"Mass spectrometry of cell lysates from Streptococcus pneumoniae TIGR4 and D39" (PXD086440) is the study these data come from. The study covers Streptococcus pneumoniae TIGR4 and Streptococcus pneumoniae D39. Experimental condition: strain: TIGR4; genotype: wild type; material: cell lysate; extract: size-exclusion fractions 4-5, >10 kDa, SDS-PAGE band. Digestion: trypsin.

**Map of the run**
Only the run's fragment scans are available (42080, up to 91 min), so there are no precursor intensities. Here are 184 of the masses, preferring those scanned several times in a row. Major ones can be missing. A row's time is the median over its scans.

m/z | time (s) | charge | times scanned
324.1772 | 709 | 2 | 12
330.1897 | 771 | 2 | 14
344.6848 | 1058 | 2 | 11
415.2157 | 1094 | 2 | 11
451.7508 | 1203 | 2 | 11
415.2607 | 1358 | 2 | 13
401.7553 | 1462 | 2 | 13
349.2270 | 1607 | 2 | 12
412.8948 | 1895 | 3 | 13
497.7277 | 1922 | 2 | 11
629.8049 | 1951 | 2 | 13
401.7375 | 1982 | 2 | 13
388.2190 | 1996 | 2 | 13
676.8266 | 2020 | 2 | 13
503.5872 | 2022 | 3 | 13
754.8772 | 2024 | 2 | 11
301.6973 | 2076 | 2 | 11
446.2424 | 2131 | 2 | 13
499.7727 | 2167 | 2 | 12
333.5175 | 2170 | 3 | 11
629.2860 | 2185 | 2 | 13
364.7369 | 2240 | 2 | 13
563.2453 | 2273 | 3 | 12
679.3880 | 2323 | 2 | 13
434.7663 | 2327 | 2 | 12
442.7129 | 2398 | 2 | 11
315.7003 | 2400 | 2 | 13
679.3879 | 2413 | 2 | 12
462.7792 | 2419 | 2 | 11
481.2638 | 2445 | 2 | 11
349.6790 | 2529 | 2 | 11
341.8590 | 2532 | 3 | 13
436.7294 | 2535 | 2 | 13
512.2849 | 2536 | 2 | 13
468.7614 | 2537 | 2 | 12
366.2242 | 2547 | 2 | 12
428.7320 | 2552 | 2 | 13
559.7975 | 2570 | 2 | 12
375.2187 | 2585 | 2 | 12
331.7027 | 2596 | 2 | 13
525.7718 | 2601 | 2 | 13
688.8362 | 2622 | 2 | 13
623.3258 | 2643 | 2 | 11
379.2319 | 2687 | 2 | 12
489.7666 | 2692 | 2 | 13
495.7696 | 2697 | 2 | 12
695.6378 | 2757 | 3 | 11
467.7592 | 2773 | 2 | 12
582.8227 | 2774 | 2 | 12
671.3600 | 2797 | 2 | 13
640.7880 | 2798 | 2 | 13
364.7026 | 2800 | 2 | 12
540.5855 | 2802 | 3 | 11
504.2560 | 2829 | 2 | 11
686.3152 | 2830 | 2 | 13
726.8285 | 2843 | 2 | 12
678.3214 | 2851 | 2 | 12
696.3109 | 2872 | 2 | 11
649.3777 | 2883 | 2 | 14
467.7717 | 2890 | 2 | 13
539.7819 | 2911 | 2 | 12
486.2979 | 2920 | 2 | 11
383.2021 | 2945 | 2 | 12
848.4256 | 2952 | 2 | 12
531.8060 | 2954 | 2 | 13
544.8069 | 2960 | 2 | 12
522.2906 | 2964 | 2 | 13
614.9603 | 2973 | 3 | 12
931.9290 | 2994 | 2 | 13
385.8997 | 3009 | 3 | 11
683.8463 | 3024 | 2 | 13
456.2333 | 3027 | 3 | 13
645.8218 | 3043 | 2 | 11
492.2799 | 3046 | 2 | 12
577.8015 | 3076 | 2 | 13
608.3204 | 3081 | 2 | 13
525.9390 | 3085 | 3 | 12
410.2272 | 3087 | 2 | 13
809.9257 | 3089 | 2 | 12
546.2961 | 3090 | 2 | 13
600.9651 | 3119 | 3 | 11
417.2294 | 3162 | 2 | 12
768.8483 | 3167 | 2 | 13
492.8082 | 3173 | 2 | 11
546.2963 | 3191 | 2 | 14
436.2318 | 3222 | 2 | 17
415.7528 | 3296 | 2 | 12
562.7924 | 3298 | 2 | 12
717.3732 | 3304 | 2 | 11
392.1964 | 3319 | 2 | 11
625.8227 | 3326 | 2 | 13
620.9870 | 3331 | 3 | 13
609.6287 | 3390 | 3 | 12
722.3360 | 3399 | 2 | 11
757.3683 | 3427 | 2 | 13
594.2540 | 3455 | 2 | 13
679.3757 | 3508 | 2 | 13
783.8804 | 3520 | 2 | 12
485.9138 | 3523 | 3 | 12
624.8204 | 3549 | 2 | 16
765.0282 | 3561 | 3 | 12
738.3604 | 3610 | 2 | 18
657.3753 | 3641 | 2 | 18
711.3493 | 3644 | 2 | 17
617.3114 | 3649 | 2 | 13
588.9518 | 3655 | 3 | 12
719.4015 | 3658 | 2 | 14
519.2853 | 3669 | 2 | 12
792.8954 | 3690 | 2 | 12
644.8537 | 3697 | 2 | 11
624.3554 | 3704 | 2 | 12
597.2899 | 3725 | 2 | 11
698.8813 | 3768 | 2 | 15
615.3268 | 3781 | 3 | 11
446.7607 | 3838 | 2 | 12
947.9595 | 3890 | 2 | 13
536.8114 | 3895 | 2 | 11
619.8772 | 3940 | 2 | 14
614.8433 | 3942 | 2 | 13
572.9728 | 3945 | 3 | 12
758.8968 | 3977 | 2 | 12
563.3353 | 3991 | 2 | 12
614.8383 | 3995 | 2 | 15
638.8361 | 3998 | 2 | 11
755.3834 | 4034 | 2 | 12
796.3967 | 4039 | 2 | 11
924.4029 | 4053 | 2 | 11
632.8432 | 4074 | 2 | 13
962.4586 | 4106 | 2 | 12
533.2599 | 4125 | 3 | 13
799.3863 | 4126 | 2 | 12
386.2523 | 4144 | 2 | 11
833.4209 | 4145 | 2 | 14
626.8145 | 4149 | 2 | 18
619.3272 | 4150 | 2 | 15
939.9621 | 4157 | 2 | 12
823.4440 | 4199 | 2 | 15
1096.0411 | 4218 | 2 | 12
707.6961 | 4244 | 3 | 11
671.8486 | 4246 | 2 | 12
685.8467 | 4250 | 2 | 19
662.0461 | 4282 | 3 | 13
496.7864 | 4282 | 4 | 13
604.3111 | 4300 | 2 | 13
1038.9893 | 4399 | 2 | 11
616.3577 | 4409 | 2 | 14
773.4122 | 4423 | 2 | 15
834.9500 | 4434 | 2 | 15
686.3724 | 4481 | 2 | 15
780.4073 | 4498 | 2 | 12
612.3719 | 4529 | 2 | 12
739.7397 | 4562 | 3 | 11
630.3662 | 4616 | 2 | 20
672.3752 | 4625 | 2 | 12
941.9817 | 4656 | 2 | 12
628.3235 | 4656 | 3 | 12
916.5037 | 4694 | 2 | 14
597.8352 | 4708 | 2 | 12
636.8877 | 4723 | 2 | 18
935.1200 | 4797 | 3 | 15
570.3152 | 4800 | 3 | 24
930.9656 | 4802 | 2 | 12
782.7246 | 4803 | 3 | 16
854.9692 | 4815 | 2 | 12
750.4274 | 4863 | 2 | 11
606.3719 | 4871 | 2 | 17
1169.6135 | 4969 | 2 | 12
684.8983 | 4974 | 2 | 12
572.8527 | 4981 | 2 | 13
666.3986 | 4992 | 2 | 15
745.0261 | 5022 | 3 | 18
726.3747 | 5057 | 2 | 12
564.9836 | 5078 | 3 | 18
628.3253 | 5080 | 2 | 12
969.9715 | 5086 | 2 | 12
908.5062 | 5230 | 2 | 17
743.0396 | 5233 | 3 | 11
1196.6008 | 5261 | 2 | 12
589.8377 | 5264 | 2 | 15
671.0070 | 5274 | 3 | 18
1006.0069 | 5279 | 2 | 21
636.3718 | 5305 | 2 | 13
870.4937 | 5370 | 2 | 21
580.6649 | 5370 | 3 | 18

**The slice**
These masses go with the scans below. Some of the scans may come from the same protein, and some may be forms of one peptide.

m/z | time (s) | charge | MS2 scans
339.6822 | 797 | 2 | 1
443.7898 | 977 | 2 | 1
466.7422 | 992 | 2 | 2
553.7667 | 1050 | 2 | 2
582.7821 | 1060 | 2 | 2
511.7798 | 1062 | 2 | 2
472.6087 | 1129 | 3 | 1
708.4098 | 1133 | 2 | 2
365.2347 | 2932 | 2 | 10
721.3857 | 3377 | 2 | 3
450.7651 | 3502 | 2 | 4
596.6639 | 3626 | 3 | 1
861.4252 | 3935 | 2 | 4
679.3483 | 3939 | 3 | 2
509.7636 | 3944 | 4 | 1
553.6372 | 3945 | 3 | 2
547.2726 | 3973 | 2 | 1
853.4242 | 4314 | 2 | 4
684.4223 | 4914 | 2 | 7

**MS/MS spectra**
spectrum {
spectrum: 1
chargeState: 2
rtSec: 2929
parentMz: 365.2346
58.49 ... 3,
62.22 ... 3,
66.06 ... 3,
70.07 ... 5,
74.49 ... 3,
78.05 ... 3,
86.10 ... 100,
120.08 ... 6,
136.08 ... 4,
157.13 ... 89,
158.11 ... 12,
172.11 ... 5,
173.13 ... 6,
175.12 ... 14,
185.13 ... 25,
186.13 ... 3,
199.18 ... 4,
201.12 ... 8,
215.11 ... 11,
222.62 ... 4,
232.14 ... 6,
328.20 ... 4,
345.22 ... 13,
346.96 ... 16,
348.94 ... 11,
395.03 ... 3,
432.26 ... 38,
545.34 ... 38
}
Peak annotations:
175.12: y1 +R
232.14: y2 +G
345.22: y3 +I
432.26: y4 +S
545.34: y5 +L
185.13: b2 +AL
215.11: y2-NH3
328.20: y3-NH3
157.13: a2
173.13: int(LS-CO)
201.12: int(LS)
86.10: imm(L/I)
Putative peptide: ALLSIGR 99%
Protein: Dihydrolipoyl dehydrogenase (SP_1161, A0A0H2UQ86)

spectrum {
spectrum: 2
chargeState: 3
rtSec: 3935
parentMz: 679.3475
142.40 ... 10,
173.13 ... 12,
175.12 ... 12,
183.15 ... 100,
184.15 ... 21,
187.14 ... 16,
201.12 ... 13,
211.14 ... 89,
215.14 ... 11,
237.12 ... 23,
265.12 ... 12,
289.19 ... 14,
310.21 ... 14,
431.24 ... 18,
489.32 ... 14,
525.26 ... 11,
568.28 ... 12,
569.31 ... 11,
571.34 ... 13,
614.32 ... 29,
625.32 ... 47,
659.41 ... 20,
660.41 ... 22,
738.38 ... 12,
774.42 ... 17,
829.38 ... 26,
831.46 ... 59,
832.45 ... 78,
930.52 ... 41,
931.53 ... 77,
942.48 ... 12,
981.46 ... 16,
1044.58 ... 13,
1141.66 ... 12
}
Peak annotations:
175.12: y1 +R
431.24: y4 +AAN
625.32: y6 +GH
265.12: b2 +TY
829.38: b7
237.12: a2
Putative peptide: TYLHNAEIIENIGHAANR 90%
Protein: Dihydrolipoyl dehydrogenase (SP_1161, A0A0H2UQ86)

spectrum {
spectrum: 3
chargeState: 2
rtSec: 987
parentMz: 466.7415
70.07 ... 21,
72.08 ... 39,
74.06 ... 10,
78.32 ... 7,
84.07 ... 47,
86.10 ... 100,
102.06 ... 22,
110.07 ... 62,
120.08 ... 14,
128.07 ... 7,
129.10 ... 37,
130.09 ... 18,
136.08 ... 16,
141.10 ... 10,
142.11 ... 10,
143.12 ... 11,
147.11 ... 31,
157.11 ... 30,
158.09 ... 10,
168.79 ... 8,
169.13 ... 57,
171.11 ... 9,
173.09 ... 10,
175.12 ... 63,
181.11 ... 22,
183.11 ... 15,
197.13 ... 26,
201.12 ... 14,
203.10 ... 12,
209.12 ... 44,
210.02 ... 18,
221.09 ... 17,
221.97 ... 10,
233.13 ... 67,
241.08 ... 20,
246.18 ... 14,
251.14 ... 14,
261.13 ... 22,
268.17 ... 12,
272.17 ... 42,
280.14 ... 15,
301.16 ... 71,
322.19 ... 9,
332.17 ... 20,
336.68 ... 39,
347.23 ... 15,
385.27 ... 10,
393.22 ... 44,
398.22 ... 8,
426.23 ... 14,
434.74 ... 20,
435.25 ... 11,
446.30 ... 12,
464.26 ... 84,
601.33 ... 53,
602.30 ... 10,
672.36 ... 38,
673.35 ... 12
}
Peak annotations:
175.12: y1 +R
322.19: y2 +F
393.22: y3 +A
464.26: y4 +A
601.33: y5 +H
301.16: y5(2+)
672.36: y6 +A
336.68: y6(2+)
261.13: b2 +M(+15.99)L
332.17: b3 +A
158.09: y1-NH3
197.13: b2-CH4SO
268.17: b3-CH4SO
233.13: a2
434.74: p-CH4SO(2+)
280.14: int(AHA)
86.10: imm(L/I)
110.07: imm(H)
120.08: imm(F)
Putative peptide: M(+15.99)LAHAAFR 99%
Protein: Dihydrolipoyl dehydrogenase (SP_1161, A0A0H2UQ86)

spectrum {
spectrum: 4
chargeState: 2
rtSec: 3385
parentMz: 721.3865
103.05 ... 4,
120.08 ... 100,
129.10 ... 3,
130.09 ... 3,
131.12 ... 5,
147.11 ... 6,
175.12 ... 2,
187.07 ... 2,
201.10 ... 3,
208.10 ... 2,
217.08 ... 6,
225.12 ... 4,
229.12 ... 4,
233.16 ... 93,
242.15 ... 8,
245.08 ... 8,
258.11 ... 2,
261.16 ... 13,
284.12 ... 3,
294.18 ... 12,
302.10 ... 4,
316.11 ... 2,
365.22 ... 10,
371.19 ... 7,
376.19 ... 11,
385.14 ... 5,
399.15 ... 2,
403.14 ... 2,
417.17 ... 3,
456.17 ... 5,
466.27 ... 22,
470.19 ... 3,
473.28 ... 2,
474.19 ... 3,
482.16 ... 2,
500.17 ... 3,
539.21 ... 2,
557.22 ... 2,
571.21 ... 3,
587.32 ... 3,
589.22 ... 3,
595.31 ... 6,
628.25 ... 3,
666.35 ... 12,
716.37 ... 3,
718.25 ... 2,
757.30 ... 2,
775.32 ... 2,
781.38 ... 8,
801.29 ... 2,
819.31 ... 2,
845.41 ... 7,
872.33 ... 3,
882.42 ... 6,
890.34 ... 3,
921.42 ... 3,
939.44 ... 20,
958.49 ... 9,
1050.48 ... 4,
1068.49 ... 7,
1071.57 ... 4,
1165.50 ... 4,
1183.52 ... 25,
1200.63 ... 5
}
Peak annotations:
175.12: y1 +R
473.28: y4 +GQL
587.32: y5 +N
716.37: y6 +E
845.41: y7 +E
958.49: y8 +I
1071.57: y9 +I
1200.63: y10 +E
242.15: b2 +LQ
371.19: b3 +E
225.12: b2-NH3
466.27: b4-H2O
Putative peptide: LQEIIEENGQLR 90%
Protein: Dihydrolipoyl dehydrogenase (SP_1161, A0A0H2UQ86)
Likely also present: FIDEGTDAETAFK, 2+, precursor 722.34. Ions: y1 147.11, b2 261.16, y2 294.18, y3 365.22, b3 376.19, y6 666.35, y8 882.42, y9 939.44, y11 1183.52

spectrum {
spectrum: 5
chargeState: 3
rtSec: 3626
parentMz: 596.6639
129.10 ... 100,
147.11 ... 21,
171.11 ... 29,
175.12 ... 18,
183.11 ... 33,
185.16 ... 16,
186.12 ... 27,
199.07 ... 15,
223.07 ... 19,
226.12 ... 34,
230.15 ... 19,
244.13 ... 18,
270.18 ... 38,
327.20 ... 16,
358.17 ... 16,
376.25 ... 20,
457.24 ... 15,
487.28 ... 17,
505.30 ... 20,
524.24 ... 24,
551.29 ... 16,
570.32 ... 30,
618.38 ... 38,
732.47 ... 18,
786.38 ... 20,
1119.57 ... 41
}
Peak annotations:
147.11: y1 +K
376.25: y3 +TK
505.30: y4 +E
618.38: y5 +L
1119.57: y10
244.13: b2 +DK
358.17: b3 +N
457.24: b4 +V
570.32: b5 +L
129.10: y1-H2O
487.28: y4-H2O
551.29: y10-H2O(2+)
226.12: b2-H2O
Putative peptide: DKNVLVN(+0.98)GSELLETKK 90%
Protein: Dihydrolipoyl dehydrogenase (SP_1161, A0A0H2UQ86)

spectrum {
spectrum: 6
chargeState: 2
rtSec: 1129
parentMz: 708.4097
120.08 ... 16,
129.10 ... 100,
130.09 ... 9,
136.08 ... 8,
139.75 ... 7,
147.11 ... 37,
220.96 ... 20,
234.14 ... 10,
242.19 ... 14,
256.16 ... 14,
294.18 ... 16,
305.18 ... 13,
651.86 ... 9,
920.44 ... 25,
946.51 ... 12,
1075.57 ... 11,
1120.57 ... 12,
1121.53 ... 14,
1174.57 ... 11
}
Peak annotations:
147.11: y1 +K
234.14: y2 +S
305.18: y3 +A
946.51: y9
1075.57: y10 +E
651.86: y12(2+) +KV
242.19: b2 +IK
129.10: y1-H2O
130.09: y1-NH3
Putative peptide: IKVEGKDDIIASK 99%
Protein: Dihydrolipoyl dehydrogenase (SP_1161, A0A0H2UQ86)

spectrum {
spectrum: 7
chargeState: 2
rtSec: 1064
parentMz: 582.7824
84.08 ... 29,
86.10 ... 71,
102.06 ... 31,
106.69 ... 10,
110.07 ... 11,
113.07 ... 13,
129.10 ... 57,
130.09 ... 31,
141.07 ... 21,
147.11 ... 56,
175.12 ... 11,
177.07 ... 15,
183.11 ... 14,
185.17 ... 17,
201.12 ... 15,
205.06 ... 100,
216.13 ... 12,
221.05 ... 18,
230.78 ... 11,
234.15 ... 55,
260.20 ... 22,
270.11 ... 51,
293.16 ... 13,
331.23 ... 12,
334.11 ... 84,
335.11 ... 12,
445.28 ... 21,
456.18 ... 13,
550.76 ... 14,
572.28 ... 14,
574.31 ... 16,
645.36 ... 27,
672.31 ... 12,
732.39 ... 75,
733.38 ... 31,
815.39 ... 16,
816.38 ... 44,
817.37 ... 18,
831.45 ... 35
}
Peak annotations:
147.11: y1 +K
260.20: y2 +L
331.23: y3 +A
445.28: y4 +N
574.31: y5 +E
645.36: y6 +A
732.39: y7 +S
831.45: y8 +V
205.06: b2 +M(+15.99)G
334.11: b3 +E
129.10: y1-H2O
130.09: y1-NH3
141.07: b2-CH4SO
270.11: b3-CH4SO
177.07: a2
84.08: imm(K-NH3)
86.10: imm(L/I)
102.06: imm(E)
Putative peptide: M(+15.99)GEVSAENALK 99%
Protein: Dihydrolipoyl dehydrogenase (SP_1161, A0A0H2UQ86)

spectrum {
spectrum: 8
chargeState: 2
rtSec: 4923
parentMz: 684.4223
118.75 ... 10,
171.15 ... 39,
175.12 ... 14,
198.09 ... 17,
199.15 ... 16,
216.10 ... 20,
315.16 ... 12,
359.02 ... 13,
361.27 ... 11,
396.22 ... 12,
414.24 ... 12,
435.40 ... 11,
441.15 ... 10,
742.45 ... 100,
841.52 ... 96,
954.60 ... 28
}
Peak annotations:
175.12: y1 +R
742.45: y8
841.52: y9 +V
954.60: y10 +L
199.15: b2 +VV
414.24: b4 +NT
396.22: b4-H2O
171.15: a2
315.16: int(VNT)
Putative peptide: VVNTLVGGVAGLLR 90%
Protein: Dihydrolipoyl dehydrogenase (SP_1161, A0A0H2UQ86)

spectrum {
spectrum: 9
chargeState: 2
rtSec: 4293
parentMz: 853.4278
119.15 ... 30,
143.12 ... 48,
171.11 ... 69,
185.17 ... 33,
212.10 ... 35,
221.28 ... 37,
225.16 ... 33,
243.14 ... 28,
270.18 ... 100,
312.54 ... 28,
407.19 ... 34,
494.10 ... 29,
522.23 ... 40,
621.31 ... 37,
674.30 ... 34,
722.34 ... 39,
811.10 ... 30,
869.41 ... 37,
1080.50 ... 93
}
Peak annotations:
407.19: y3 +MEK
522.23: y4 +D
722.34: y6 +TV
869.41: y7 +F
1080.50: y9 +PN
171.11: b2 +GI
270.18: b3 +V
143.12: a2
212.10: int(NP)
Putative peptide: GIVIENPNFTVDMEK 99%
Protein: Dihydrolipoyl dehydrogenase (SP_1161, A0A0H2UQ86)

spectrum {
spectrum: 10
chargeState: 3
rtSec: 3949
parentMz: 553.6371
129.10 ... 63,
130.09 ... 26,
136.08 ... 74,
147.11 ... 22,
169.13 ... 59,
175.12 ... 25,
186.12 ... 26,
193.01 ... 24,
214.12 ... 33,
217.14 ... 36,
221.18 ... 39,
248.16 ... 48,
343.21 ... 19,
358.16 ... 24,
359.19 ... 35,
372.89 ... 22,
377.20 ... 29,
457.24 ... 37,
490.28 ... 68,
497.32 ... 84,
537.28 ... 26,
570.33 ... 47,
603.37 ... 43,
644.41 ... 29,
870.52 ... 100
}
Against scan 5, this peptide measures about 129.08 Da lighter. Shared peaks include that scan's b4, b5 and y1.
Peak annotations:
147.11: y1 +K
248.16: y2 +T
377.20: y3 +E
603.37: y5 +LL
457.24: b4
570.33: b5 +L
129.10: y1-H2O
130.09: y1-NH3
Putative peptide: DKNVLVNGSELLETK 99%
Protein: Dihydrolipoyl dehydrogenase (SP_1161, A0A0H2UQ86)

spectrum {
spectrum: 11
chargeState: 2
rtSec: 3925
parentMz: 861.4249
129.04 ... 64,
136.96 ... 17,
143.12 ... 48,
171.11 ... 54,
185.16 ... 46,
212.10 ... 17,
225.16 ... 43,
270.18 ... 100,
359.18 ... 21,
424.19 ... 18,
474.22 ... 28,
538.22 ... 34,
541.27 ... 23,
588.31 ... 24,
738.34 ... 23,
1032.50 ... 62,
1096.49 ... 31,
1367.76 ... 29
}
Relative to scan 9, the neutral mass is about 15.99 Da heavier. Recurring here: scan 9's b2 and b3. Shifted by that mass: that scan's y4 to 538.22, y6 to 738.34, y9 to 1096.49.
Peak annotations:
538.22: y4
738.34: y6 +TV
1096.49: y9 +PNF
171.11: b2 +GI
270.18: b3 +V
1032.50: y9-CH4SO
143.12: a2
212.10: int(NP)
Putative peptide: GIVIENPNFTVDM(+15.99)EK 90%
Protein: Dihydrolipoyl dehydrogenase (SP_1161, A0A0H2UQ86)

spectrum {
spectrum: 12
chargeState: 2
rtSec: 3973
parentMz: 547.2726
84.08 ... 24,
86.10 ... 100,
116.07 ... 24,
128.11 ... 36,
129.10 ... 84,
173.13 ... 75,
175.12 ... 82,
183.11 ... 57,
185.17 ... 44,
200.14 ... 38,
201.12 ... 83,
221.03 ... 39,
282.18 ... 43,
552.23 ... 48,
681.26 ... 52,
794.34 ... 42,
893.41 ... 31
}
Peak annotations:
175.12: y1 +R
552.23: y4 +MMD
681.26: y5 +E
794.34: y6 +I
893.41: y7 +V
201.12: b2 +VT
183.11: b2-H2O
282.18: b3-H2O
173.13: a2
86.10: imm(L/I)
Putative peptide: VTVIEMMDR 99%
Protein: Dihydrolipoyl dehydrogenase (SP_1161, A0A0H2UQ86)

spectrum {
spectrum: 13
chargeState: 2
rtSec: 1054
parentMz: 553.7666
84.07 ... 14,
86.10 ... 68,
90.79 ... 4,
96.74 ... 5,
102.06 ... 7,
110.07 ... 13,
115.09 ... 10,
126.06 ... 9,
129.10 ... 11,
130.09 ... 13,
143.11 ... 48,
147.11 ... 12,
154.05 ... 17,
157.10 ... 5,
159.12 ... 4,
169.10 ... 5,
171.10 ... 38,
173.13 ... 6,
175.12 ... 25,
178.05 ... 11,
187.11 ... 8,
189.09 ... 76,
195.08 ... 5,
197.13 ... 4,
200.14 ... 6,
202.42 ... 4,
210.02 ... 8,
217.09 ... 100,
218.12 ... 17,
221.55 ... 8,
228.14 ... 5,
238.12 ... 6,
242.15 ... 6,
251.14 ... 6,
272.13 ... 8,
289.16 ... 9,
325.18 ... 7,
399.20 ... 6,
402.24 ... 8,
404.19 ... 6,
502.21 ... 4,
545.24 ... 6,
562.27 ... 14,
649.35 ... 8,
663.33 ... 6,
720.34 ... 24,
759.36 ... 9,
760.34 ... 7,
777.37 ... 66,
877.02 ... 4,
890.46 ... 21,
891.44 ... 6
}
Peak annotations:
175.12: y1 +R
289.16: y2 +N
402.24: y3 +L
562.27: y4 +C(+57.02)
663.33: y5 +T
720.34: y6 +G
777.37: y7 +G
890.46: y8 +L
217.09: b2 +SE
272.13: y2-NH3
759.36: y7-H2O
760.34: y7-NH3
189.09: a2
545.24: p-NH3(2+)
86.10: imm(L/I)
102.06: imm(E)
Putative peptide: SELGGTC(+57.02)LNR 99%
Protein: Dihydrolipoyl dehydrogenase (SP_1161, A0A0H2UQ86)

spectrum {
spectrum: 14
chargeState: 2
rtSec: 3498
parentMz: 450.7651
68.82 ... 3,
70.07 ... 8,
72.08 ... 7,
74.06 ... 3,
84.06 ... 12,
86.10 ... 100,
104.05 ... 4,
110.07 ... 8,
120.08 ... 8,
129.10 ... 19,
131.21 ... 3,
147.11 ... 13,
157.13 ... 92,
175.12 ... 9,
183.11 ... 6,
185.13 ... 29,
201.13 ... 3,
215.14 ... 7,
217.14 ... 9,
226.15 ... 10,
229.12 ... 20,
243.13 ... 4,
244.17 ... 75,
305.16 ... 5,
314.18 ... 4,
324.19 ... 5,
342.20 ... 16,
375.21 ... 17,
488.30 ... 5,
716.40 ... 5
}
Peak annotations:
147.11: y1 +K
244.17: y2 +P
375.21: y3 +M
488.30: y4 +I
716.40: y6 +EV
185.13: b2 +AL
129.10: y1-H2O
226.15: y2-H2O
157.13: a2
215.14: int(LE-CO)
229.12: int(EV)
243.13: int(LE)
324.19: int(LEV-H2O)
342.20: int(LEV)
70.07: imm(P)
72.08: imm(V)
86.10: imm(L/I)
104.05: imm(M)
Putative peptide: ALEVIMPK 99%
Protein: Dihydrolipoyl dehydrogenase (SP_1161, A0A0H2UQ86)

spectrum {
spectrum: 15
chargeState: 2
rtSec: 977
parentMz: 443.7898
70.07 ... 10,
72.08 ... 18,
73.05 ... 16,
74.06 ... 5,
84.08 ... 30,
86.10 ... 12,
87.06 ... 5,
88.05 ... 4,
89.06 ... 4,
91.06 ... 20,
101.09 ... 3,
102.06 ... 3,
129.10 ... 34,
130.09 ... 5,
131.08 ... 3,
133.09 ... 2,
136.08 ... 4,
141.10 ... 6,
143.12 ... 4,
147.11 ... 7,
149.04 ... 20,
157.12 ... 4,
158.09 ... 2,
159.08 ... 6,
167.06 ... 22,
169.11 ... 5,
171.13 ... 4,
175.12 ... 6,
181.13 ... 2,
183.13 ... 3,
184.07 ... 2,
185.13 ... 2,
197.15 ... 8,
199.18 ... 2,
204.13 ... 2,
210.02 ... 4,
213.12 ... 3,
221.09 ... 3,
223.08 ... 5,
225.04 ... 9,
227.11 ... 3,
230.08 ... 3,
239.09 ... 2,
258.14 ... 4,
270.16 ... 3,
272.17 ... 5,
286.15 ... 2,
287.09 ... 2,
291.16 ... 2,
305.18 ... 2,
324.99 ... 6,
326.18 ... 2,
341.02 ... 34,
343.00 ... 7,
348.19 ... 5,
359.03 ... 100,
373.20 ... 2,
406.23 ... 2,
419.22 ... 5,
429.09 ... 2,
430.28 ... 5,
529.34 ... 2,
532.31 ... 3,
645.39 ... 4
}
Peak annotations:
147.11: y1 +K
291.16: y3 +GS
348.19: y4 +G
419.22: y5 +A
532.31: y6 +L
645.39: y7 +I
129.10: y1-H2O
130.09: y1-NH3
258.14: y6-NH3(2+)
86.10: imm(L/I)
Putative peptide: KIILAGGSK 90%
Protein: Dihydrolipoyl dehydrogenase (SP_1161, A0A0H2UQ86)

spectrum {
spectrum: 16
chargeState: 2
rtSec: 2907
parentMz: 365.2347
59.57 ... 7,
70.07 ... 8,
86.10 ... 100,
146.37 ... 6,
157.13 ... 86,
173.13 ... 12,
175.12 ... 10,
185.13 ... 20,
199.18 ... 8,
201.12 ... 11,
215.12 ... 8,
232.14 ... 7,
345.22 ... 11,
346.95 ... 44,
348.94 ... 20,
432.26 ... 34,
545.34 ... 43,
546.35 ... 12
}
The same precursor as scan 1 and at about the same time. Shared peaks include that scan's b2, y1, y2, y3, y4 and y5.
Peak annotations:
175.12: y1 +R
232.14: y2 +G
345.22: y3 +I
432.26: y4 +S
545.34: y5 +L
185.13: b2 +AL
215.12: y2-NH3
157.13: a2
173.13: int(LS-CO)
201.12: int(LS)
86.10: imm(L/I)
Putative peptide: ALLSIGR 99%
Protein: Dihydrolipoyl dehydrogenase (SP_1161, A0A0H2UQ86)

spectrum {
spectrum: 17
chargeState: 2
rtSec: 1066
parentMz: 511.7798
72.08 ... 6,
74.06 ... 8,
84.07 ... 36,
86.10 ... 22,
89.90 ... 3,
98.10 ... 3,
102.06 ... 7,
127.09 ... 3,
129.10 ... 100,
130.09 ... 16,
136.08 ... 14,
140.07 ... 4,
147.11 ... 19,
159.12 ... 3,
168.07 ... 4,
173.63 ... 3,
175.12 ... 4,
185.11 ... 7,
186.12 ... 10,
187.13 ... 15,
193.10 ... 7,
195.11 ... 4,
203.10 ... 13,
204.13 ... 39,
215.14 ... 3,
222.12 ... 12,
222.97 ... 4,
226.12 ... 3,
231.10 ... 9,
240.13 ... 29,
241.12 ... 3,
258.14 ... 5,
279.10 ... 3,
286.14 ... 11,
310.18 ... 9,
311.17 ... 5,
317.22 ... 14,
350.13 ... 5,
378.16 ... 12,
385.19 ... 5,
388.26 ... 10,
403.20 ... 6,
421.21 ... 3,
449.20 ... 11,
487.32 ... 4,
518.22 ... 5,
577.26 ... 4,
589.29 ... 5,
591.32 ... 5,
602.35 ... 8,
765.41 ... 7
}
Peak annotations:
147.11: y1 +K
204.13: y2 +G
317.22: y3 +I
388.26: y4 +A
487.32: y5 +V
602.35: y6 +D
765.41: y7 +Y
258.14: b2 +EK
421.21: b3 +Y
129.10: y1-H2O
186.12: y2-H2O
240.13: b2-H2O
241.12: b2-NH3
403.20: b3-H2O
518.22: b4-H2O
102.06: a1
286.14: int(DVA)
449.20: int(YDVA)
72.08: imm(V)
86.10: imm(L/I)
136.08: imm(Y)
Putative peptide: EKYDVAIGK 99%
Protein: Dihydrolipoyl dehydrogenase (SP_1161, A0A0H2UQ86)

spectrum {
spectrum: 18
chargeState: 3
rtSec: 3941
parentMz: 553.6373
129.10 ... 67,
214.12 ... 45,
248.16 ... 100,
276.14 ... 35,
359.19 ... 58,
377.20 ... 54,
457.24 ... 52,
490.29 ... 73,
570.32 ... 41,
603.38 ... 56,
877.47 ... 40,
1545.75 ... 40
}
The same precursor as scan 10 and at about the same time. Recurring here: that scan's b4, b5, y2, y3 and y5.
Peak annotations:
248.16: y2 +TK
377.20: y3 +E
490.29: y4 +L
603.38: y5 +L
457.24: b4
570.32: b5 +L
129.10: y1-H2O
359.19: y3-H2O
214.12: int(NV)
Putative peptide: DKNVLVNGSELLETK 90%
Protein: Dihydrolipoyl dehydrogenase (SP_1161, A0A0H2UQ86)

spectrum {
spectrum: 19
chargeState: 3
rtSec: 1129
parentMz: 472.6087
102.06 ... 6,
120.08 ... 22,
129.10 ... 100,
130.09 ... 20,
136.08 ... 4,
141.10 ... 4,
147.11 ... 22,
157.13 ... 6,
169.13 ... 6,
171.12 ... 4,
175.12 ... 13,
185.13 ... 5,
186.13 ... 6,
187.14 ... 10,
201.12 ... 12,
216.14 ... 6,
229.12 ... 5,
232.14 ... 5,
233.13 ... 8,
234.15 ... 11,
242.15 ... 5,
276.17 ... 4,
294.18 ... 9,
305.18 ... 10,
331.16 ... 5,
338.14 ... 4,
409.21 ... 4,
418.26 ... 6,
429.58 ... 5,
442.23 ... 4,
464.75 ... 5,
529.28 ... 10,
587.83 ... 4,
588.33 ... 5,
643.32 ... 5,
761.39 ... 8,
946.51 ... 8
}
Same neutral mass as scan 6, at another charge and at about the same time. Shared peaks include scan 6's y1, y2, y3 and y9.
Peak annotations:
147.11: y1 +K
234.15: y2 +S
305.18: y3 +A
418.26: y4 +I
761.39: y7 +DDI
946.51: y9 +GK
129.10: y1-H2O
216.14: y2-H2O
201.12: y4-NH3(2+)
464.75: y9-H2O(2+)
529.28: y10-H2O(2+)
102.06: imm(E)
Putative peptide: IKVEGKDDIIASK 99%
Protein: Dihydrolipoyl dehydrogenase (SP_1161, A0A0H2UQ86)

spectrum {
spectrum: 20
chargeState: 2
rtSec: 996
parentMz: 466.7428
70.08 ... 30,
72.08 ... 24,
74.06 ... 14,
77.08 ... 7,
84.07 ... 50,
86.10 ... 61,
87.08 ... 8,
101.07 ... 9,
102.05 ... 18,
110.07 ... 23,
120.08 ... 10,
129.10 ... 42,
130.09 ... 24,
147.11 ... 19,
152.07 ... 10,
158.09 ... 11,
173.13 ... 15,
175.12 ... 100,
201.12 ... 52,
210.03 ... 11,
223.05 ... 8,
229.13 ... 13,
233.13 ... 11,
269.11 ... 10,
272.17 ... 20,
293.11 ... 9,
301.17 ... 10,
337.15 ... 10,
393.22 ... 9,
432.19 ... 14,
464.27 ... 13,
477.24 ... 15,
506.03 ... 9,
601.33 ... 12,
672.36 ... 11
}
Same precursor as scan 3 and at about the same time. Shared peaks include that scan's y1, y3, y4, y5, y5(2+) and y6.
Peak annotations:
175.12: y1 +R
393.22: y3 +AF
464.27: y4 +A
601.33: y5 +H
301.17: y5(2+)
672.36: y6 +A
158.09: y1-NH3
233.13: a2
86.10: imm(L/I)
110.07: imm(H)
120.08: imm(F)
Putative peptide: M(+15.99)LAHAAFR 99%
Protein: Dihydrolipoyl dehydrogenase (SP_1161, A0A0H2UQ86)

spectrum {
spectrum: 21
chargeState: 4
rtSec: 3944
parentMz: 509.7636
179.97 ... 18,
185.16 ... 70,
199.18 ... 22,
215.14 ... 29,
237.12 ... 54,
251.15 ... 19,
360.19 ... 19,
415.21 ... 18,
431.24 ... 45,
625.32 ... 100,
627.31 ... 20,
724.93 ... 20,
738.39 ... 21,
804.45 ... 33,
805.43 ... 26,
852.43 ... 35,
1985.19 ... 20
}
Peak annotations:
360.19: y3 +ANR
431.24: y4 +A
625.32: y6 +GH
738.39: y7 +I
852.43: y8 +N
237.12: a2
Putative peptide: TYLHNAEIIENIGHAANR 90%
Protein: Dihydrolipoyl dehydrogenase (SP_1161, A0A0H2UQ86)

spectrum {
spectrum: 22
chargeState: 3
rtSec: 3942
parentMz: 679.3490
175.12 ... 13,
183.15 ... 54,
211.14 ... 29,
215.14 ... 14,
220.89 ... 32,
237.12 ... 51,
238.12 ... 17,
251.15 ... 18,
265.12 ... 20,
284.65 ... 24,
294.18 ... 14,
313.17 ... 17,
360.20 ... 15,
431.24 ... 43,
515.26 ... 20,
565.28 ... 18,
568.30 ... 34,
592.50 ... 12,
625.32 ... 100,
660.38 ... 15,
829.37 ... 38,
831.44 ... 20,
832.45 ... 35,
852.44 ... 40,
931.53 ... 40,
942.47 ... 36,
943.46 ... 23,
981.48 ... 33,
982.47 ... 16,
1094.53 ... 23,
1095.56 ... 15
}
Same neutral mass as scan 21, in a different charge state and at about the same time. Shared peaks include that scan's y3, y4, y6 and y8.
Peak annotations:
175.12: y1 +R
360.20: y3 +AN
431.24: y4 +A
568.30: y5 +H
284.65: y5(2+)
625.32: y6 +G
852.44: y8 +NI
981.48: y9 +E
265.12: b2 +TY
515.26: b4 +LH
942.47: b8
237.12: a2
251.15: int(LH)
Putative peptide: TYLHNAEIIENIGHAANR 99%
Protein: Dihydrolipoyl dehydrogenase (SP_1161, A0A0H2UQ86)

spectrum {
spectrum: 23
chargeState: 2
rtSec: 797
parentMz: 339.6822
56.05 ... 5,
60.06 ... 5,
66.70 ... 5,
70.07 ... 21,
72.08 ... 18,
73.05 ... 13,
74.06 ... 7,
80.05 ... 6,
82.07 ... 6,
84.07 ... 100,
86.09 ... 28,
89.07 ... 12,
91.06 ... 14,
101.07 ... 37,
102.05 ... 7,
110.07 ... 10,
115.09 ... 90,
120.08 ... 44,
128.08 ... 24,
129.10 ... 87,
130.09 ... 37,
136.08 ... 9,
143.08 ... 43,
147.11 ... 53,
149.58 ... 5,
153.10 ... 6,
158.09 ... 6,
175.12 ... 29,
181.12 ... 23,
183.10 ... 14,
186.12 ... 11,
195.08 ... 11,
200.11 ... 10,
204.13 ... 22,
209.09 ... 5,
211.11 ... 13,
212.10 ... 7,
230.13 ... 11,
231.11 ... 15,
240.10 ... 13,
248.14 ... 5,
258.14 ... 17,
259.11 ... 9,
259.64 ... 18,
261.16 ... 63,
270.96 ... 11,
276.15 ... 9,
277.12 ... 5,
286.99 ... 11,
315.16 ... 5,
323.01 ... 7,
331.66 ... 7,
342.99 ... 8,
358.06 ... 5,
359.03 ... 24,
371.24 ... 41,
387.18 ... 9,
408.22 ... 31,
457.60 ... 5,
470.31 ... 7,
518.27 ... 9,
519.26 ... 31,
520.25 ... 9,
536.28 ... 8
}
Peak annotations:
147.11: y1 +K
204.13: y2 +G
261.16: y3 +G
408.22: y4 +F
536.28: y5 +Q
143.08: b2 +AA
130.09: y1-NH3
186.12: y2-H2O
519.26: y5-NH3
115.09: a2
101.07: imm(Q)
120.08: imm(F)
Putative peptide: AAQFGGK 98%
Protein: Dihydrolipoyl dehydrogenase (SP_1161, A0A0H2UQ86)

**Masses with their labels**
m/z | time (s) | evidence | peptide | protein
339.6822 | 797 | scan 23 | AAQFGGK | Dihydrolipoyl dehydrogenase (A0A0H2UQ86)
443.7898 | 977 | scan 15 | KIILAGGSK | Dihydrolipoyl dehydrogenase (A0A0H2UQ86)
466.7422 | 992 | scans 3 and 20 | M(+15.99)LAHAAFR | Dihydrolipoyl dehydrogenase (A0A0H2UQ86)
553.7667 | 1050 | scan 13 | SELGGTC(+57.02)LNR | Dihydrolipoyl dehydrogenase (A0A0H2UQ86)
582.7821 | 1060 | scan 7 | M(+15.99)GEVSAENALK | Dihydrolipoyl dehydrogenase (A0A0H2UQ86)
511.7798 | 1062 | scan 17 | EKYDVAIGK | Dihydrolipoyl dehydrogenase (A0A0H2UQ86)
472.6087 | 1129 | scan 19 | IKVEGKDDIIASK | Dihydrolipoyl dehydrogenase (A0A0H2UQ86)
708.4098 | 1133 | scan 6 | IKVEGKDDIIASK | Dihydrolipoyl dehydrogenase (A0A0H2UQ86)
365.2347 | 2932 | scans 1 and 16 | ALLSIGR | Dihydrolipoyl dehydrogenase (A0A0H2UQ86)
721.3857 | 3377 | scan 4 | LQEIIEENGQLR | Dihydrolipoyl dehydrogenase (A0A0H2UQ86)
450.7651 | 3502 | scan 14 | ALEVIMPK | Dihydrolipoyl dehydrogenase (A0A0H2UQ86)
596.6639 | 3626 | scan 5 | DKNVLVN(+0.98)GSELLETKK | Dihydrolipoyl dehydrogenase (A0A0H2UQ86)
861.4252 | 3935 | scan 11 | GIVIENPNFTVDM(+15.99)EK | Dihydrolipoyl dehydrogenase (A0A0H2UQ86)
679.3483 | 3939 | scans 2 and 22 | TYLHNAEIIENIGHAANR | Dihydrolipoyl dehydrogenase (A0A0H2UQ86)
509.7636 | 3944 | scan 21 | TYLHNAEIIENIGHAANR | Dihydrolipoyl dehydrogenase (A0A0H2UQ86)
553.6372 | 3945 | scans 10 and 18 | DKNVLVNGSELLETK | Dihydrolipoyl dehydrogenase (A0A0H2UQ86)
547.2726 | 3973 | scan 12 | VTVIEMMDR | Dihydrolipoyl dehydrogenase (A0A0H2UQ86)
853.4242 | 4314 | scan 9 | GIVIENPNFTVDMEK | Dihydrolipoyl dehydrogenase (A0A0H2UQ86)
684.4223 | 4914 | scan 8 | VVNTLVGGVAGLLR | Dihydrolipoyl dehydrogenase (A0A0H2UQ86)

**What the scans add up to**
- Scans 1, 2, 3, 4, 5, 6, 7, 8, 9, 10, 11, 12, 13, 14, 15, 16, 17, 18, 19, 20, 21, 22 and 23: 16 peptides of Dihydrolipoyl dehydrogenase (SP_1161, A0A0H2UQ86). These scans cover residues 2-9, 130-136, 143-152, 159-191, 199-212, 228-251, 304-312, 342-373, 416-434 and 467-475 of its 567 residues.